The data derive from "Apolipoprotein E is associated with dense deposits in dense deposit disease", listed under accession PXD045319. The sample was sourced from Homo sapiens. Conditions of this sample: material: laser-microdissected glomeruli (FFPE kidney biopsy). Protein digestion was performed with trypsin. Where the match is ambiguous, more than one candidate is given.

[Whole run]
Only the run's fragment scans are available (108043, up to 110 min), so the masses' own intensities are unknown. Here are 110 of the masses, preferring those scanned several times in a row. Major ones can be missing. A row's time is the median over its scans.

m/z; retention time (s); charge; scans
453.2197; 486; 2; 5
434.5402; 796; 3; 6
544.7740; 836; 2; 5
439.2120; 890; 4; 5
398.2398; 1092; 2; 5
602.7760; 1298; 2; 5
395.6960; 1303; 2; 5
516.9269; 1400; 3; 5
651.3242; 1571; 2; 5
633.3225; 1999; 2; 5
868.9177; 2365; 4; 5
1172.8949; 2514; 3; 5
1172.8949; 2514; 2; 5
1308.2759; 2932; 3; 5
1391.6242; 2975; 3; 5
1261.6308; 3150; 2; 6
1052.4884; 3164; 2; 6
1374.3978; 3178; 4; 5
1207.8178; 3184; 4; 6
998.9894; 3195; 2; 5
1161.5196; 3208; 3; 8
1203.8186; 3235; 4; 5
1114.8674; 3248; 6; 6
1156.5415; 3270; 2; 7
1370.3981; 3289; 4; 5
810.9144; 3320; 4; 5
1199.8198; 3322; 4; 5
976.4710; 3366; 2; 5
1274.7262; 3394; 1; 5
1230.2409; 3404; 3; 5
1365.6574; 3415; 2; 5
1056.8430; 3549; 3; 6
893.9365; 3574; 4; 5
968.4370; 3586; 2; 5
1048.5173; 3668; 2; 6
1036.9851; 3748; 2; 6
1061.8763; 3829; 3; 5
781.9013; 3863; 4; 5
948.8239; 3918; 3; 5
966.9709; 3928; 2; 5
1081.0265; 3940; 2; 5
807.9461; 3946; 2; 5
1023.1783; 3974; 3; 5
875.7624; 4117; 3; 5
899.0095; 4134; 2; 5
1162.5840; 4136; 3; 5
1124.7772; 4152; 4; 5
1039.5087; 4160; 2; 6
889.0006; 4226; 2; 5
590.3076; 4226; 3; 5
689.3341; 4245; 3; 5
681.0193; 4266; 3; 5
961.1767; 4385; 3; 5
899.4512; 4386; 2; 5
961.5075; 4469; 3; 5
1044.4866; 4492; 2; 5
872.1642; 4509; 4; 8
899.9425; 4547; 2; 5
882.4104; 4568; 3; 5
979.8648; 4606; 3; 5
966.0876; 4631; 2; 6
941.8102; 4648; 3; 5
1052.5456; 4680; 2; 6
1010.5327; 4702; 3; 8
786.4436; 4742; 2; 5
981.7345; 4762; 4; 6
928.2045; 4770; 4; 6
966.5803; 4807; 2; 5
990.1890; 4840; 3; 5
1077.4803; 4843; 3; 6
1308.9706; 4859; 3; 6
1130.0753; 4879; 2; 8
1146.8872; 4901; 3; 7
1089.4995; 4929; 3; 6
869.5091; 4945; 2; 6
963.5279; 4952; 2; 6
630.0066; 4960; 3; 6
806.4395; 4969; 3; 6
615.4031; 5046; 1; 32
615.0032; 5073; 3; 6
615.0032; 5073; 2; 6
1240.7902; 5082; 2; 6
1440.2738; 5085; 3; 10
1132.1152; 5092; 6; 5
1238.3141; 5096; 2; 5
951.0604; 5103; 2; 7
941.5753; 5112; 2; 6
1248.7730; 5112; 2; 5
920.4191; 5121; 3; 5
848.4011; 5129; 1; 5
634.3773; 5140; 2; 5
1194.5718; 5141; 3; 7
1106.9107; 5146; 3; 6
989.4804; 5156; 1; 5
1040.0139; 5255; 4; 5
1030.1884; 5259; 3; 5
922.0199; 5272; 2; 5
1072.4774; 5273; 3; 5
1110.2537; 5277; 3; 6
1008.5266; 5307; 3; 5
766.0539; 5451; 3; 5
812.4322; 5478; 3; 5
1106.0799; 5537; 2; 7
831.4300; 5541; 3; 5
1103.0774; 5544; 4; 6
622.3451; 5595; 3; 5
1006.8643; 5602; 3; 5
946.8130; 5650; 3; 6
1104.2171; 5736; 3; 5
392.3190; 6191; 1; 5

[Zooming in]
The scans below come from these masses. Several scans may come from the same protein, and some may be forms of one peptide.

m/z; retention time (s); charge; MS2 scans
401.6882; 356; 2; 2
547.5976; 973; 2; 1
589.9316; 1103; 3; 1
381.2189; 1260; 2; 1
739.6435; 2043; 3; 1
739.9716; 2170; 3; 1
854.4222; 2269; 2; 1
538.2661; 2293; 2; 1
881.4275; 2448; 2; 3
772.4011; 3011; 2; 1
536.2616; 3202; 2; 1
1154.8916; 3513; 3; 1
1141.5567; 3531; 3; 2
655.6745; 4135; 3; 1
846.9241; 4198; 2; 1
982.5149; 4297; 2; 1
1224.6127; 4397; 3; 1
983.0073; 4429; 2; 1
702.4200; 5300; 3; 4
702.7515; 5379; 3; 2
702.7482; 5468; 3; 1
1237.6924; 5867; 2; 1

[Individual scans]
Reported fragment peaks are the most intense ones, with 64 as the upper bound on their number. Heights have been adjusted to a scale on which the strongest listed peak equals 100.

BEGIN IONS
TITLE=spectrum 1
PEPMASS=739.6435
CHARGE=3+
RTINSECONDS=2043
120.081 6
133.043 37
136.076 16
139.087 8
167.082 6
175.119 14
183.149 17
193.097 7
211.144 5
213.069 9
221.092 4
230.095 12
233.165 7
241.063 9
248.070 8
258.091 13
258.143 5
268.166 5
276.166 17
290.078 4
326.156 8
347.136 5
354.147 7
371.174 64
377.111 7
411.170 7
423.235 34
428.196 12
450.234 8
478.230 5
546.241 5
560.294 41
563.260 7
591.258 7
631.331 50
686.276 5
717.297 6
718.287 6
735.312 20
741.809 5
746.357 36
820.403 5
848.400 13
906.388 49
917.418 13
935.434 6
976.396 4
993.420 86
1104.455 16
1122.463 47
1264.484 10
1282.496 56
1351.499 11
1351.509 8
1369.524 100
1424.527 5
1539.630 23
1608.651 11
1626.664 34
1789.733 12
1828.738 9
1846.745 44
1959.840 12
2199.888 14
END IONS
Rank 1: C[Carbamidomethyl]PIGYSGLSC[Carbamidomethyl]ESC[Carbamidomethyl]DAHFTR
How sure: 98%
Not ruled out: none
Ions assigned:
- F immonium, 120.081
- a1, 133.043
- Y immonium, 136.076
- y1, 175.119
- int. PI-CO, 183.149
- int. GY-CO, 193.097
- int. PI, 211.144
- int. GY, 221.092
- a2, 230.095
- int. SC[Carbamidomethyl], 248.070
- b2, 258.091
- int. SGL, 258.143
- int. PIG, 268.166
- y2, 276.166
- int. C[Carbamidomethyl]E, 290.078
- b3, 371.174
- int. SC[Carbamidomethyl]E, 377.111
- y3, 423.235
- b4, 428.196
- y4, 560.294
- a5, 563.260
- b5, 591.258
- y5, 631.331
- b7-H2O, 717.297
- b7, 735.312
- y12^2+, 741.809
- y6, 746.357
- a8, 820.403
- b8, 848.400
- y7, 906.388
- b9-H2O, 917.418
- b9, 935.434
- y8-NH3, 976.396
- y8, 993.420
- y9-H2O, 1104.455
- y9, 1122.463
- y10-H2O, 1264.484
- y10, 1282.496
- y11-H2O, 1351.509
- y11, 1369.524
- y13, 1539.630
- y14-H2O, 1608.651
- y14, 1626.664
- y15, 1789.733
- y16-H2O, 1828.738
- y16, 1846.745
- y17, 1959.840

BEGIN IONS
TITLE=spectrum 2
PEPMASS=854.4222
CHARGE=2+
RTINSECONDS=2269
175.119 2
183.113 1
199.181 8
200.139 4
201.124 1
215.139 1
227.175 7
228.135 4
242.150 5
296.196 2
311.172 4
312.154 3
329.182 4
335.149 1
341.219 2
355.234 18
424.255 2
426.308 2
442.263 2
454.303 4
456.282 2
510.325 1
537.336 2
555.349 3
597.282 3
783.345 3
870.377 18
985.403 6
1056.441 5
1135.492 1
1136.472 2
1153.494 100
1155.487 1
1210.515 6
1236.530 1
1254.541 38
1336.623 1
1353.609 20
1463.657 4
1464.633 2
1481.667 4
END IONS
Rank 1: LLQVTPADSGEYVC[Carbamidomethyl]R
How sure: 99%
Not ruled out: none
Ions assigned:
- y1, 175.119
- int. VT-H2O, 183.113
- a2, 199.181
- int. QV-CO, 200.139
- int. VT, 201.124
- b2, 227.175
- int. QV, 228.135
- int. LQ, 242.150
- int. QVT-H2O, 311.172
- int. QVT, 329.182
- y2, 335.149
- int. LQV, 341.219
- b3, 355.234
- a4, 426.308
- int. LQVT, 442.263
- b4, 454.303
- b5-H2O, 537.336
- b5, 555.349
- y4, 597.282
- y6, 783.345
- y7, 870.377
- y8, 985.403
- y9, 1056.441
- y10-H2O, 1135.492
- y10-NH3, 1136.472
- y10, 1153.494
- y11-H2O, 1236.530
- y11, 1254.541
- y12, 1353.609
- y13-H2O, 1463.657
- y13-NH3, 1464.633
- y13, 1481.667

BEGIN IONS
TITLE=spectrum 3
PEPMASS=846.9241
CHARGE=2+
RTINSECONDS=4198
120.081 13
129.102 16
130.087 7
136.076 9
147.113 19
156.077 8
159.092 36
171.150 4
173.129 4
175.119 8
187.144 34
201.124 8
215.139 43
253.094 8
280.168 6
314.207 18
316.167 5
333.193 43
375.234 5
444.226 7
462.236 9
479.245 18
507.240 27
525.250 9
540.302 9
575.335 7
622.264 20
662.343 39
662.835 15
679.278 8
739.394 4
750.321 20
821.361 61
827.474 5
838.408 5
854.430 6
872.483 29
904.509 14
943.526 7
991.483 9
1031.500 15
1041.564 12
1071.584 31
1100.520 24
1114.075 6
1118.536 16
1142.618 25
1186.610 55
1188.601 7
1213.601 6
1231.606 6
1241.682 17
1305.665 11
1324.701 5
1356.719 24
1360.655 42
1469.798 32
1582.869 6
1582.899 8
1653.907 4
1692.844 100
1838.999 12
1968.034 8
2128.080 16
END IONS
Rank 1: C[Pyro-carbamidomethyl]LIHDGAAPISLEWK
How sure: 70%
Not ruled out: none
Ions assigned:
- y1-H2O, 129.102
- y1-NH3, 130.087
- y1, 147.113
- W immonium, 159.092
- int. IS-CO, 173.129
- int. IS, 201.124
- int. HD, 253.094
- int. ISL, 314.207
- y2-NH3, 316.167
- y2, 333.193
- y3-H2O, 444.226
- y3, 462.236
- a4, 479.245
- b4, 507.240
- int. PISLE, 540.302
- b5, 622.264
- y5, 662.343
- b6, 679.278
- b7, 750.321
- b8, 821.361
- precursor-NH3^2+, 838.408
- y7, 872.483
- y8, 943.526
- b10, 1031.500
- y10, 1071.584
- b11-H2O, 1100.520
- b11, 1118.536
- y11, 1186.610
- b12-H2O, 1213.601
- b12, 1231.606
- y12-H2O, 1305.665
- b13, 1360.655
- precursor, 1692.844

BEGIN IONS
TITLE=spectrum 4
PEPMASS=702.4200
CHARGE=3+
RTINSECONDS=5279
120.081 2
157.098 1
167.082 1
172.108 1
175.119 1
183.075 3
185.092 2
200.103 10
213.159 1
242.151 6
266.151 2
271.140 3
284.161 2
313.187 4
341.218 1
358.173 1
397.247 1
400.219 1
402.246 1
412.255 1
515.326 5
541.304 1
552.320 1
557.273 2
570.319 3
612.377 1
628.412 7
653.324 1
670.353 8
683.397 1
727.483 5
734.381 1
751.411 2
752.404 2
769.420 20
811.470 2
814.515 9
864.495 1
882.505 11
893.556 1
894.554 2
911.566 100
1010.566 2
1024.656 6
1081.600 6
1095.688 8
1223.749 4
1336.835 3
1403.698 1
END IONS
Rank 1: AQASAQLVIQALPSVLINIR
How sure: 99%
Not ruled out: none
Ions assigned:
- int. PS-CO, 157.098
- int. PS-H2O, 167.082
- a2, 172.108
- y1, 175.119
- b2-NH3, 183.075
- int. PS, 185.092
- b2, 200.103
- int. LV, 213.159
- int. QL, 242.151
- int. PSV-H2O, 266.151
- b3, 271.140
- int. PSV, 284.161
- int. AQL, 313.187
- int. QLV, 341.218
- b4, 358.173
- int. LPSV, 397.247
- int. SAQL, 400.219
- y3, 402.246
- int. AQLV, 412.255
- y4, 515.326
- b6, 557.273
- y11^2+, 612.377
- y5, 628.412
- b7-NH3, 653.324
- b7, 670.353
- y6, 727.483
- b8-H2O, 751.411
- b8, 769.420
- y7, 814.515
- b9-H2O, 864.495
- b9, 882.505
- y8-H2O, 893.556
- y8, 911.566
- b10, 1010.566
- y9, 1024.656
- b11, 1081.600
- y10, 1095.688
- y11, 1223.749
- y12, 1336.835

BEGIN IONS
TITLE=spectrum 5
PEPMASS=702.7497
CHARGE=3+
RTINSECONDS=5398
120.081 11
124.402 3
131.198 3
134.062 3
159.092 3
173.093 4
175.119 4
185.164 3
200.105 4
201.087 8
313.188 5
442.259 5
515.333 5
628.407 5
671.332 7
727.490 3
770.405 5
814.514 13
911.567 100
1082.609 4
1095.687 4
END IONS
Relative to scan 4, the neutral mass is about 0.99 Da heavier. The peaks in common include that scan's y1, y4, y5, y6, y7, y8 and y10. Moved by the same mass: that scan's b2 to 201.087, b7 to 671.332, b8 to 770.405.
Rank 1: AQ[Deamidated]ASAQLVIQALPSVLINIR
How sure: 70%
Not ruled out: AQASAQ[Deamidated]LVIQALPSVLINIR - 25%
Ions assigned for the leading candidate:
- a2, 173.093
- y1, 175.119
- b2, 201.087
- int. AQL, 313.188
- y4, 515.333
- y5, 628.407
- b7, 671.332
- y6, 727.490
- b8, 770.405
- y7, 814.514
- y8, 911.567
- y10, 1095.687

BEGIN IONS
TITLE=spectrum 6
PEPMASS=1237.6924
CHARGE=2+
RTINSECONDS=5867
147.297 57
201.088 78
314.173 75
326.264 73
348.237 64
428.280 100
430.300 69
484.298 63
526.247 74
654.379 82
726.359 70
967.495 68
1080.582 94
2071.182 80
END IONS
Rank 1: AELLQVLQSLEAVLIQTVYN[Deamidated]TK
How sure: 80%
Not ruled out: none
Ions assigned:
- b2, 201.088
- b3, 314.173
- y4, 526.247
- b6, 654.379
- y6, 726.359
- y8, 967.495
- y9, 1080.582

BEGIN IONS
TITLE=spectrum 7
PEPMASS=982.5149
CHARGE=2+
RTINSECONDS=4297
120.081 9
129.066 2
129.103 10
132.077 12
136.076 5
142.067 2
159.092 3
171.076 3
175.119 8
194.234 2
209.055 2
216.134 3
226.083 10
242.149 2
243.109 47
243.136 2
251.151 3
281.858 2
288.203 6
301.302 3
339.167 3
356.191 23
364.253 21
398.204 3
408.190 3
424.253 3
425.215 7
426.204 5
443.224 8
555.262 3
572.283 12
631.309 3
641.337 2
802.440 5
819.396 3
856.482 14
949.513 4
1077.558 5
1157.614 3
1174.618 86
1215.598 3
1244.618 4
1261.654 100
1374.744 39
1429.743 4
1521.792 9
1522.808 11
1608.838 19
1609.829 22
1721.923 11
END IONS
Rank 1: NQISFISPGAFNGLTELR
How sure: 99%
Not ruled out: none
Ions assigned:
- F immonium, 120.081
- int. GA, 129.066
- y1, 175.119
- b2-NH3, 226.083
- int. QI, 242.149
- b2, 243.109
- int. EL, 243.136
- y2, 288.203
- b3-NH3, 339.167
- b3, 356.191
- b4-H2O, 425.215
- b4-NH3, 426.204
- b4, 443.224
- b5-H2O, 572.283
- y7, 802.440
- y8, 949.513
- y10, 1077.558
- y11, 1174.618
- y12-NH3, 1244.618
- y12, 1261.654
- y13, 1374.744
- y14, 1521.792
- y14 isotope, 1522.808
- y15, 1608.838
- y15 isotope, 1609.829
- y16, 1721.923

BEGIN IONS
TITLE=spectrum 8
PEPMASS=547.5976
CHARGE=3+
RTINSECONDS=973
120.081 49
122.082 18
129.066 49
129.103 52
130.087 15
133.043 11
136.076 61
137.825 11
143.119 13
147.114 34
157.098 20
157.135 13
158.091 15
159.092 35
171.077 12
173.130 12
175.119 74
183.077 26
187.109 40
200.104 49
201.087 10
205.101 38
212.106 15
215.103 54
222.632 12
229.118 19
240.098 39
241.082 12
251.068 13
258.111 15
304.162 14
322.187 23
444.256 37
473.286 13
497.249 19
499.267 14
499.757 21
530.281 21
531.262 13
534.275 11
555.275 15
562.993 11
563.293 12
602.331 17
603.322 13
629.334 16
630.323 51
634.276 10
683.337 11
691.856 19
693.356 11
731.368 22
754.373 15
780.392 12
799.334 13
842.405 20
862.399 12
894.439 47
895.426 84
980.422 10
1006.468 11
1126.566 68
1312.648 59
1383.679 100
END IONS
Rank 1: EQAWQRPDGQ[Deamidated]PATR
How sure: 95%
Not ruled out: none
Ions assigned:
- y1-NH3, 158.091
- W immonium, 159.092
- y1, 175.119
- y4^2+, 222.632
- b2-H2O, 240.098
- b2-NH3, 241.082
- b2, 258.111
- y4, 444.256
- int. QRPD, 497.249
- y9^2+, 499.757
- y10-NH3^2+, 555.275
- y6, 630.323
- y12-H2O^2+, 683.337
- y8, 842.405
- y10, 1126.566
- y11, 1312.648
- y12, 1383.679

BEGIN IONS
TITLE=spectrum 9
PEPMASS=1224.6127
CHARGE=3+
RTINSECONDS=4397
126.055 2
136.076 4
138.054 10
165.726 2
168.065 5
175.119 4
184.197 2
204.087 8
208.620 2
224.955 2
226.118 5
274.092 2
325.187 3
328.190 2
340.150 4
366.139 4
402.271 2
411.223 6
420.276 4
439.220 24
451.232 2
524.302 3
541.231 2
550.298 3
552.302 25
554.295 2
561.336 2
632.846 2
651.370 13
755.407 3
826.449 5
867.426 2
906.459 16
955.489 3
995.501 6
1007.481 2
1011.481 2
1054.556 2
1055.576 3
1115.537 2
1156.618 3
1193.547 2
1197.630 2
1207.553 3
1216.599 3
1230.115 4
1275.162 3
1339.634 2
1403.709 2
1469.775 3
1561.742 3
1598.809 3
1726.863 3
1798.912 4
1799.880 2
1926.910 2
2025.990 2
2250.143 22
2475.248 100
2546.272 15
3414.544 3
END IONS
Rank 1: [Gln->pyro-Glu]-QVEVIVDTGAMAPGAPQVQAEEAELTVEAGHTATLR
How sure: 90%
Not ruled out: none
Ions assigned:
- y1, 175.119
- int. PQ, 226.118
- int. PQV, 325.187
- b3, 340.150
- a4, 411.223
- b4, 439.220
- int. PGAPQ, 451.232
- int. PGAPQV, 550.298
- b5, 552.302
- y5, 561.336
- b6, 651.370
- y7, 755.407
- y8, 826.449
- b9-H2O, 906.459
- y9, 955.489
- b10, 995.501
- y10, 1054.556
- y16, 1726.863
- y21, 2250.143
- y24, 2475.248
- y25, 2546.272

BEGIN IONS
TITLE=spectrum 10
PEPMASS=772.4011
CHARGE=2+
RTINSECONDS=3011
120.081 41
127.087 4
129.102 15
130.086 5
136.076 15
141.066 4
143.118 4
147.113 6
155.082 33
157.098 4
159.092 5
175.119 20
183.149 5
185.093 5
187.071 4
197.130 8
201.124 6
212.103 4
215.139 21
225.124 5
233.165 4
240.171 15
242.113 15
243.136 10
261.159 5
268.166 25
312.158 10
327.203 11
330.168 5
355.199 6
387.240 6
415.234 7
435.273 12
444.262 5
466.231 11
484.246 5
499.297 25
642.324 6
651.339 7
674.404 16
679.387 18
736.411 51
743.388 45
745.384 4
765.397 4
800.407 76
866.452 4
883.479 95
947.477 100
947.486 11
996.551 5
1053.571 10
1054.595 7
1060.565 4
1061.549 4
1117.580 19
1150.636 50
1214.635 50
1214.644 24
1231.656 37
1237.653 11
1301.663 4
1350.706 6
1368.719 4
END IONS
Rank 1: ELSPGIFGPM[Oxidation]PNLR
How sure: 99%
Not ruled out: none
Ions assigned:
- F immonium, 120.081
- int. PG-CO, 127.087
- int. PG, 155.082
- int. SP-CO, 157.098
- y1, 175.119
- int. SP, 185.093
- int. LS, 201.124
- int. PN, 212.103
- a2, 215.139
- b2-H2O, 225.124
- int. IF-CO, 233.165
- int. SPG, 242.113
- b2, 243.136
- int. IF, 261.159
- int. PGI, 268.166
- b3-H2O, 312.158
- b3, 330.168
- int. LSPG, 355.199
- int. PGIF, 415.234
- b5-H2O, 466.231
- b5, 484.246
- y4, 499.297
- y12-H2O^2+, 642.324
- y12^2+, 651.339
- y6-CH4SO, 679.387
- y7-CH4SO, 736.411
- y6, 743.388
- y7, 800.407
- y8-CH4SO, 883.479
- y8, 947.477
- y9, 1060.565
- y10, 1117.580
- y11-CH4SO, 1150.636
- y11, 1214.635
- y12, 1301.663

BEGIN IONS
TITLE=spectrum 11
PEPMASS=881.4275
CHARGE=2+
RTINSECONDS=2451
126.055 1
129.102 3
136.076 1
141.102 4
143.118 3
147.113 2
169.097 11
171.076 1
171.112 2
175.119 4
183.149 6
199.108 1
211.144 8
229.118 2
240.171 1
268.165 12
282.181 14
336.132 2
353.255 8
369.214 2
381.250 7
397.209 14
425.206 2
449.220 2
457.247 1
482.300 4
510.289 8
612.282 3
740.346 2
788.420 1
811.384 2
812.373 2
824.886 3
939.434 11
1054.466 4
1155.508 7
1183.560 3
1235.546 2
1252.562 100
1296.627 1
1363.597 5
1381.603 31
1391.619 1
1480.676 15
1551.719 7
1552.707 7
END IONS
Rank 1: LPAVEPTDQAQ[Deamidated]YLC[Carbamidomethyl]R
How sure: 75%
Not ruled out: none
Ions assigned:
- Y immonium, 136.076
- int. PA-CO, 141.102
- int. AV-CO, 143.118
- int. PA, 169.097
- int. AV, 171.112
- y1, 175.119
- a2, 183.149
- int. PT, 199.108
- b2, 211.144
- int. VE, 229.118
- int. PAV, 268.165
- b3, 282.181
- a4, 353.255
- b4, 381.250
- int. PAVE, 397.209
- a5, 482.300
- b5, 510.289
- y5, 740.346
- y6, 811.384
- y14^2+, 824.886
- y7, 939.434
- y8, 1054.466
- y9, 1155.508
- y10-NH3, 1235.546
- y10, 1252.562
- y11-H2O, 1363.597
- y11, 1381.603
- y12, 1480.676
- y13, 1551.719

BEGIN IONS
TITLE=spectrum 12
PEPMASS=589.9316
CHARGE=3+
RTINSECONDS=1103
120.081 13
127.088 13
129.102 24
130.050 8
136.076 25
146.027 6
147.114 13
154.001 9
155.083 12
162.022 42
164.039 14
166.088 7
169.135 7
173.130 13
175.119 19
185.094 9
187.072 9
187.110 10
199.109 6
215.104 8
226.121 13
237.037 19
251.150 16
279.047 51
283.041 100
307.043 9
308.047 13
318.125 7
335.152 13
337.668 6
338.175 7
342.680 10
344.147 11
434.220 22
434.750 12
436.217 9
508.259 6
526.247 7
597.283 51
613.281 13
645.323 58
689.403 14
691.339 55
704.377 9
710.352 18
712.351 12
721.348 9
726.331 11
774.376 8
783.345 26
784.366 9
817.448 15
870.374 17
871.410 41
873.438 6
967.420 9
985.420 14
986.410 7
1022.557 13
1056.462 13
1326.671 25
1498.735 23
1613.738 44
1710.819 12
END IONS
Rank 1: LHQM[Oxidation]SVADSGEYVC[Carbamidomethyl]R
How sure: 99%
Not ruled out: none
Ions assigned:
- Y immonium, 136.076
- y1, 175.119
- b2, 251.150
- y2-NH3, 318.125
- y2, 335.152
- y3, 434.220
- b4, 526.247
- y4, 597.283
- b5, 613.281
- b6, 712.351
- y5, 726.331
- y6, 783.345
- y7, 870.374
- b9-H2O, 967.420
- y8, 985.420
- y9, 1056.462

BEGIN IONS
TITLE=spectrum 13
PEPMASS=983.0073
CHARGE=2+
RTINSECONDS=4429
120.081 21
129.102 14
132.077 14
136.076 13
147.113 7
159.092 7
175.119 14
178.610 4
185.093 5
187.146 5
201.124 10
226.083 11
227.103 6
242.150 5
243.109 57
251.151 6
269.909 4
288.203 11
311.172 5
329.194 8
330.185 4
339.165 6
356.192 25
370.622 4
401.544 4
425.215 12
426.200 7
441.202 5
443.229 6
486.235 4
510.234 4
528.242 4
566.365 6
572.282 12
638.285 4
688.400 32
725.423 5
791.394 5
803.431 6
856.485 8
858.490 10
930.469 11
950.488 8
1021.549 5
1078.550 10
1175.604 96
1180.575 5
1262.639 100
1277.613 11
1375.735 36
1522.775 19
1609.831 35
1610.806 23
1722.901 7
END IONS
Compared with scan 7, this peptide measures about 0.98 Da heavier. Shared peaks include scan 7's b2, b3, b4, y1 and y2. Shifted by that mass: scan 7's y7 to 803.431, y8 to 950.488, y10 to 1078.550, y11 to 1175.604, y12 to 1262.639.
Rank 1: NQISFISPGAFN[Deamidated]GLTELR
How sure: 99%
Not ruled out: none
Ions assigned:
- F immonium, 120.081
- y1, 175.119
- int. SP, 185.093
- int. IS, 201.124
- b2-NH3, 226.083
- int. QI, 242.150
- b2, 243.109
- y2, 288.203
- b3-NH3, 339.165
- b3, 356.192
- b4-H2O, 425.215
- b4-NH3, 426.200
- b4, 443.229
- b5-H2O, 572.282
- y6, 688.400
- y7, 803.431
- y8, 950.488
- y9, 1021.549
- y10, 1078.550
- y11, 1175.604
- y12, 1262.639
- b12, 1277.613
- y13, 1375.735
- y14, 1522.775
- y15, 1609.831
- y16, 1722.901

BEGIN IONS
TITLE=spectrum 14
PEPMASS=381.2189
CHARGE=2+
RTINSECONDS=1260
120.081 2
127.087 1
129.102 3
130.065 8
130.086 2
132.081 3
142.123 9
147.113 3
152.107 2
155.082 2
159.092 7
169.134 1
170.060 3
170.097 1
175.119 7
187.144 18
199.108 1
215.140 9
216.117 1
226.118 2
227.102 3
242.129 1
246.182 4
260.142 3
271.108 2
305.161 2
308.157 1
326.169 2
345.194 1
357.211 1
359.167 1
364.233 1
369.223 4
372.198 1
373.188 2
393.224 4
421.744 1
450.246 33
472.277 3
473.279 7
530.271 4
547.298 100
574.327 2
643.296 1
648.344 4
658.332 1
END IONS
Rank 1: ITPGAFR
How sure: 99%
Not ruled out: none
Ions assigned:
- F immonium, 120.081
- int. PG-CO, 127.087
- int. PG, 155.082
- y1, 175.119
- a2, 187.144
- int. TP, 199.108
- b2, 215.140
- int. PGA, 226.118
- y2-NH3, 305.161
- int. PGAF, 373.188
- y3, 393.224
- y4, 450.246
- y5-NH3, 530.271
- y5, 547.298
- y6, 648.344

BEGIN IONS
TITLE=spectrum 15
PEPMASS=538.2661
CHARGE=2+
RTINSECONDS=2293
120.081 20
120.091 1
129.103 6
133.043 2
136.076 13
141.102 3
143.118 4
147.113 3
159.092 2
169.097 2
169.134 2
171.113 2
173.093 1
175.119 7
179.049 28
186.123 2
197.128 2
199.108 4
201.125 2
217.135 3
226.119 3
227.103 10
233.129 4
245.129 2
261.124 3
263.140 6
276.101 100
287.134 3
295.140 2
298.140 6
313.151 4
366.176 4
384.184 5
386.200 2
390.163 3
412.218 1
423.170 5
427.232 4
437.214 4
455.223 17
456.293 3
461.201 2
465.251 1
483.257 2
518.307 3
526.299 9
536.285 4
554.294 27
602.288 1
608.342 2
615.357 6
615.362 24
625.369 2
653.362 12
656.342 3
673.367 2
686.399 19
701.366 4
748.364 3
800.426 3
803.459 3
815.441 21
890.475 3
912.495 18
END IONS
Rank 1: VPAGSAAVFPC[Carbamidomethyl]
How sure: 99%
Not ruled out: none
Ions assigned:
- F immonium, 120.081
- C(cam) immonium, 133.043
- int. PA-CO, 141.102
- int. AV-CO, 143.118
- int. PA, 169.097
- a2, 169.134
- int. AV, 171.113
- y1, 179.049
- b2, 197.128
- int. FP-CO, 217.135
- int. PAG, 226.119
- int. FP, 245.129
- y2, 276.101
- int. AGSA, 287.134
- int. PAGS, 313.151
- int. PAGSA, 384.184
- b5, 412.218
- y3, 423.170
- int. PAGSAA, 455.223
- b6, 483.257
- a7, 526.299
- b7-H2O, 536.285
- b7, 554.294
- a8, 625.369
- b8, 653.362
- b9, 800.426

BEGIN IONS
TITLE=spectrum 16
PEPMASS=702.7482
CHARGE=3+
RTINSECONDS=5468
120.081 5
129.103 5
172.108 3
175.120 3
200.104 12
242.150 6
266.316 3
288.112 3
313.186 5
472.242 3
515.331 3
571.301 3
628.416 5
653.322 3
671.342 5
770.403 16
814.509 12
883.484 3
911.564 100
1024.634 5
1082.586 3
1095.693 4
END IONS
Relative to scan 4, the neutral mass is about 0.98 Da heavier. Shared peaks include scan 4's b2, y1, y4, y5, y7, y8 and y10. Shifted by that mass: scan 4's b7 to 671.342, b8 to 770.403, b9 to 883.484, b11 to 1082.586.
Rank 1: AQASAQ[Deamidated]LVIQALPSVLINIR
How sure: 85%
Not ruled out: none
Ions assigned:
- a2, 172.108
- y1, 175.120
- b2, 200.104
- int. IQ, 242.150
- int. IQA, 313.186
- y4, 515.331
- y5, 628.416
- b7-H2O, 653.322
- b7, 671.342
- b8, 770.403
- y7, 814.509
- b9, 883.484
- y8, 911.564
- b11, 1082.586
- y10, 1095.693

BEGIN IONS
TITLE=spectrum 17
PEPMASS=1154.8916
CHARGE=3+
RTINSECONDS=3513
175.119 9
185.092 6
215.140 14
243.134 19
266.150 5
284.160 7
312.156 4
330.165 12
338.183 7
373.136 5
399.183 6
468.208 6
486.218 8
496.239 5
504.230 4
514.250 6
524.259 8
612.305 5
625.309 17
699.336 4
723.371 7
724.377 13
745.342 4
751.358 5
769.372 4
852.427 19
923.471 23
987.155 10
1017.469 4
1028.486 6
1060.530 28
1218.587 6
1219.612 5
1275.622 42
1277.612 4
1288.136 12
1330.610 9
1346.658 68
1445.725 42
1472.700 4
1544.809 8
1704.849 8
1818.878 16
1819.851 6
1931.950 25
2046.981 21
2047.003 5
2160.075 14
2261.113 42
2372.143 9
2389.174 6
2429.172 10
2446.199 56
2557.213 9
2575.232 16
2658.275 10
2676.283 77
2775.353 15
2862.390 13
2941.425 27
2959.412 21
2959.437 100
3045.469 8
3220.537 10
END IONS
Rank 1: IESSSPSVTEGQTLDLNC[Carbamidomethyl]VVAGSAHAQVTWYR
How sure: 99%
Not ruled out: none
Ions assigned:
- y1, 175.119
- int. SP, 185.092
- a2, 215.140
- b2, 243.134
- int. PSV-H2O, 266.150
- int. PSV, 284.160
- b3-H2O, 312.156
- b3, 330.165
- y2, 338.183
- b4-H2O, 399.183
- b5-H2O, 486.218
- b5, 504.230
- int. PSVTE, 514.250
- y3, 524.259
- y4, 625.309
- y13^2+, 723.371
- y5, 724.377
- b8-H2O, 769.372
- y6, 852.427
- y7, 923.471
- b10, 1017.469
- y8, 1060.530
- y10, 1218.587
- y11, 1275.622
- y23^2+, 1288.136
- y12, 1346.658
- y13, 1445.725
- y14, 1544.809
- y15, 1704.849
- y16, 1818.878
- y17, 1931.950
- y18, 2046.981
- y19, 2160.075
- y20, 2261.113
- y21-NH3, 2372.143
- y21, 2389.174
- y22-NH3, 2429.172
- y22, 2446.199
- y23-H2O, 2557.213
- y23, 2575.232
- y24-H2O, 2658.275
- y24, 2676.283
- y25, 2775.353
- y26, 2862.390
- y27-H2O, 2941.425
- y27, 2959.437
- y30, 3220.537

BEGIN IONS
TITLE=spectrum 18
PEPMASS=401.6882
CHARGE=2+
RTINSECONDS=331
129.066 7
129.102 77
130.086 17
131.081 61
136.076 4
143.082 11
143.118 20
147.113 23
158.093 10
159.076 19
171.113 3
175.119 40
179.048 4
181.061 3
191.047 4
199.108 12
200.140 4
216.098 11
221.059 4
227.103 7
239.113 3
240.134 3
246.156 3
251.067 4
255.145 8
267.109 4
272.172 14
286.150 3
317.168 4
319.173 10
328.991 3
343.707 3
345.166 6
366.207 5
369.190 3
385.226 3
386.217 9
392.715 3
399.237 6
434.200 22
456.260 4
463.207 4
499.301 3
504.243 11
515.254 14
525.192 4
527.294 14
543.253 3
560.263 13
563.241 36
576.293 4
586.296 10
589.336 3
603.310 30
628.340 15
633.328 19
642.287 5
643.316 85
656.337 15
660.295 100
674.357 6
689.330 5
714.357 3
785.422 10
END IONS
Rank 1: AAPEDSGR
How sure: 98%
Not ruled out: none
Ions assigned:
- b2, 143.082
- y1-NH3, 158.093
- y1, 175.119
- b3, 240.134
- y3, 319.173
- y4, 434.200
- y5, 563.241
- y6-H2O, 642.287
- y6, 660.295

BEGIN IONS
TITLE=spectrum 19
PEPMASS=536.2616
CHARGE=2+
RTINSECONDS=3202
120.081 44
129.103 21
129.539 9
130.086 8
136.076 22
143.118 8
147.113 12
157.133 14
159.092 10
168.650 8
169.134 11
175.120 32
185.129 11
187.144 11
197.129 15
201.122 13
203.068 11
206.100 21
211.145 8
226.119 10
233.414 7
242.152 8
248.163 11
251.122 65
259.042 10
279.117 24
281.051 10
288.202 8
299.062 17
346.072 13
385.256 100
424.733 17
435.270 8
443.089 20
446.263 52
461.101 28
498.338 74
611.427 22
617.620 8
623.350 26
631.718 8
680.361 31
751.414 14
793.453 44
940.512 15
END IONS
Rank 1: C[Pyro-carbamidomethyl]DSDILPLR
How sure: 75%
Not ruled out: none
Ions assigned:
- y1, 175.120
- b2, 259.042
- y2, 288.202
- b3, 346.072
- y3, 385.256
- b4-H2O, 443.089
- b4, 461.101
- y4, 498.338
- y5, 611.427

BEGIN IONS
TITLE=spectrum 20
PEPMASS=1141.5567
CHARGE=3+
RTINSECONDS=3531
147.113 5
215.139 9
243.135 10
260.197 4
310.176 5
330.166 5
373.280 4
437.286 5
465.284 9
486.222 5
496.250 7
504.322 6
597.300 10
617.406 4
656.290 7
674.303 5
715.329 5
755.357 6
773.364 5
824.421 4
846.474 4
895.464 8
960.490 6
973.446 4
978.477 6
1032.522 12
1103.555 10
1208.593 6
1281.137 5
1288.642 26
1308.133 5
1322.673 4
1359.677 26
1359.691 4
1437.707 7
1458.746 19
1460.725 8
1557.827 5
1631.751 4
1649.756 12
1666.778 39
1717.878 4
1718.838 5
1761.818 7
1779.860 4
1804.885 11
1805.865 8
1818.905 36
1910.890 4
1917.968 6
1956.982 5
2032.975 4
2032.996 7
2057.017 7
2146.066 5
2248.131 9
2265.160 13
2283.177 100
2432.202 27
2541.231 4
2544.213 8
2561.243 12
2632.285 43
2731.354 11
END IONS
Rank 1: IESSSSTVAEGQTLDLSC[Carbamidomethyl]VVAGQAHAQVTWYK
How sure: 99%
Not ruled out: none
Ions assigned:
- y1, 147.113
- a2, 215.139
- b2, 243.135
- y2, 310.176
- b3, 330.166
- b5-H2O, 486.222
- y3, 496.250
- y4, 597.300
- b7-H2O, 674.303
- b8-H2O, 773.364
- y6, 824.421
- y7, 895.464
- b10-H2O, 973.446
- y8, 1032.522
- y9, 1103.555
- y23^2+, 1281.137
- y11, 1288.642
- y24-NH3^2+, 1308.133
- y12, 1359.677
- y13, 1458.746
- y14, 1557.827
- y15, 1717.878
- y16, 1804.885
- y17, 1917.968
- y18, 2032.996
- y19, 2146.066
- y22, 2432.202
- y23-NH3, 2544.213
- y23, 2561.243
- y24, 2632.285
- y25, 2731.354
Likely interfering peptide: IITHPNFNGNTLDNDIMLIK (2+, m/z 1142.09): y2 260.197, y3 373.280, b4 465.284, y4 504.322, y5 617.406, y7 846.474, b13 1437.707, b15 1666.778, b16 1779.860, y16 1818.905, y18 2057.017

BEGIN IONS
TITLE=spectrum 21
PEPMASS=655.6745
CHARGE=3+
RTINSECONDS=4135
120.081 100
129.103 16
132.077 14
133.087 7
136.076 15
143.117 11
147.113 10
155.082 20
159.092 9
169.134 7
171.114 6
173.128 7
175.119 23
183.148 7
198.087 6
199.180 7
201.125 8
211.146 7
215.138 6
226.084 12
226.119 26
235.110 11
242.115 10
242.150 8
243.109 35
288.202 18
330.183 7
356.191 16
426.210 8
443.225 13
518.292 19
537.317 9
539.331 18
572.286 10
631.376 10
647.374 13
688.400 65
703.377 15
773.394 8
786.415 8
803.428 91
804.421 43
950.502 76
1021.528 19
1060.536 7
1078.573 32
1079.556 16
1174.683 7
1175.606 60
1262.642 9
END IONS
Same neutral mass as scan 13, in a different charge state, but 5 min earlier. Shared peaks include scan 13's y2, y6, y7, y8, y9, y10, y11 and y12.
Rank 1: NQISFISPGAFN[Deamidated]GLTELR
How sure: 99%
Not ruled out: none
Ions assigned:
- F immonium, 120.081
- int. GL-CO, 143.117
- int. PG, 155.082
- int. GL, 171.114
- int. IS-CO, 173.128
- y1, 175.119
- int. IS, 201.125
- int. LT, 215.138
- b2-NH3, 226.084
- int. PGA, 226.119
- int. SF, 235.110
- int. SPG, 242.115
- int. QI, 242.150
- b2, 243.109
- y2, 288.202
- b3, 356.191
- b4, 443.225
- y4, 518.292
- b5-H2O, 572.286
- y5, 631.376
- y6, 688.400
- b6, 703.377
- b7-NH3, 773.394
- y7-NH3, 786.415
- y7, 803.428
- y8, 950.502
- y9, 1021.528
- y10-H2O, 1060.536
- y10, 1078.573
- y11, 1175.606
- y12, 1262.642

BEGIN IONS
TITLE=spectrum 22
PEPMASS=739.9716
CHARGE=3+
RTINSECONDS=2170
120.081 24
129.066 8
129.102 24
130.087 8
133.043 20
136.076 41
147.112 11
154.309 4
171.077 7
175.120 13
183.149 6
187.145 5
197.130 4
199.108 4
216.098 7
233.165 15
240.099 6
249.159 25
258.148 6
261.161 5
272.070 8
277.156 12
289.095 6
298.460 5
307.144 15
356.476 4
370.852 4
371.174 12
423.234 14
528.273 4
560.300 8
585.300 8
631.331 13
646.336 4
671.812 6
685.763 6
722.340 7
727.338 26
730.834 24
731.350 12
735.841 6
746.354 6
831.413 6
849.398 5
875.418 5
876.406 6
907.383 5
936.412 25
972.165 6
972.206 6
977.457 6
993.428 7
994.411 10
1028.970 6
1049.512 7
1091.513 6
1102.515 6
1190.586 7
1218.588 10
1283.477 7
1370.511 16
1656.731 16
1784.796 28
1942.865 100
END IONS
Rank 1: unidentified

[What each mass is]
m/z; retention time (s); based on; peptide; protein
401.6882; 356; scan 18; AAPEDSGR; HSPG2
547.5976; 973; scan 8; EQAWQRPDGQ[Deamidated]PATR; HSPG2
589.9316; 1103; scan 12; LHQM[Oxidation]SVADSGEYVC[Carbamidomethyl]R; HSPG2
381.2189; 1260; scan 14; ITPGAFR; LRRC15
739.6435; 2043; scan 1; C[Carbamidomethyl]PIGYSGLSC[Carbamidomethyl]ESC[Carbamidomethyl]DAHFTR; HSPG2
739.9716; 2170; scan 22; unknown; -
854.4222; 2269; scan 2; LLQVTPADSGEYVC[Carbamidomethyl]R; HSPG2
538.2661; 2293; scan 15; VPAGSAAVFPC[Carbamidomethyl]; HSPG2
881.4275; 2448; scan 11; LPAVEPTDQAQ[Deamidated]YLC[Carbamidomethyl]R (uncertain); HSPG2, if the peptide is right
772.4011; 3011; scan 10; ELSPGIFGPM[Oxidation]PNLR; LRRC15
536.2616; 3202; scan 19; C[Pyro-carbamidomethyl]DSDILPLR (uncertain); LRRC15, if the peptide is right
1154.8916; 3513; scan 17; IESSSPSVTEGQTLDLNC[Carbamidomethyl]VVAGSAHAQVTWYR; HSPG2
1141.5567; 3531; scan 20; IESSSSTVAEGQTLDLSC[Carbamidomethyl]VVAGQAHAQVTWYK; HSPG2
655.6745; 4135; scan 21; NQISFISPGAFN[Deamidated]GLTELR; LRRC15
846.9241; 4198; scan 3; C[Pyro-carbamidomethyl]LIHDGAAPISLEWK (uncertain); HSPG2, if the peptide is right
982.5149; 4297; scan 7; NQISFISPGAFNGLTELR; LRRC15
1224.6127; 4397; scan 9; [Gln->pyro-Glu]-QVEVIVDTGAMAPGAPQVQAEEAELTVEAGHTATLR; HSPG2
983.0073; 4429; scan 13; NQISFISPGAFN[Deamidated]GLTELR; LRRC15
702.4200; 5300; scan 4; AQASAQLVIQALPSVLINIR; HSPG2
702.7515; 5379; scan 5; AQ[Deamidated]ASAQLVIQALPSVLINIR (site uncertain); HSPG2
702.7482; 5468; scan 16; AQASAQ[Deamidated]LVIQALPSVLINIR; HSPG2
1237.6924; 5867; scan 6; AELLQVLQSLEAVLIQTVYN[Deamidated]TK (uncertain); HSPG2, if the peptide is right

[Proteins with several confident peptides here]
- Scans 1, 2, 4, 5, 8, 9, 12, 15, 16, 17, 18 and 20: 10 peptides of Basement membrane-specific heparan sulfate proteoglycan core protein (HSPG2, P98160). These scans cover residues 733-751, 1061-1074, 2055-2086, 2249-2280, 2490-2504, 2683-2697, 3197-3232, 3355-3362, 3475-3494 and 3586-3596 of its 4391 residues. Scans 3, 6 and 11 may belong here too.
- Scans 7, 10, 13, 14 and 21: 3 peptides of Leucine-rich repeat-containing protein 15 (LRRC15, Q8TF66). These scans cover residues 92-98, 283-296 and 327-344 of its 581 residues. Scan 19 may belong here too.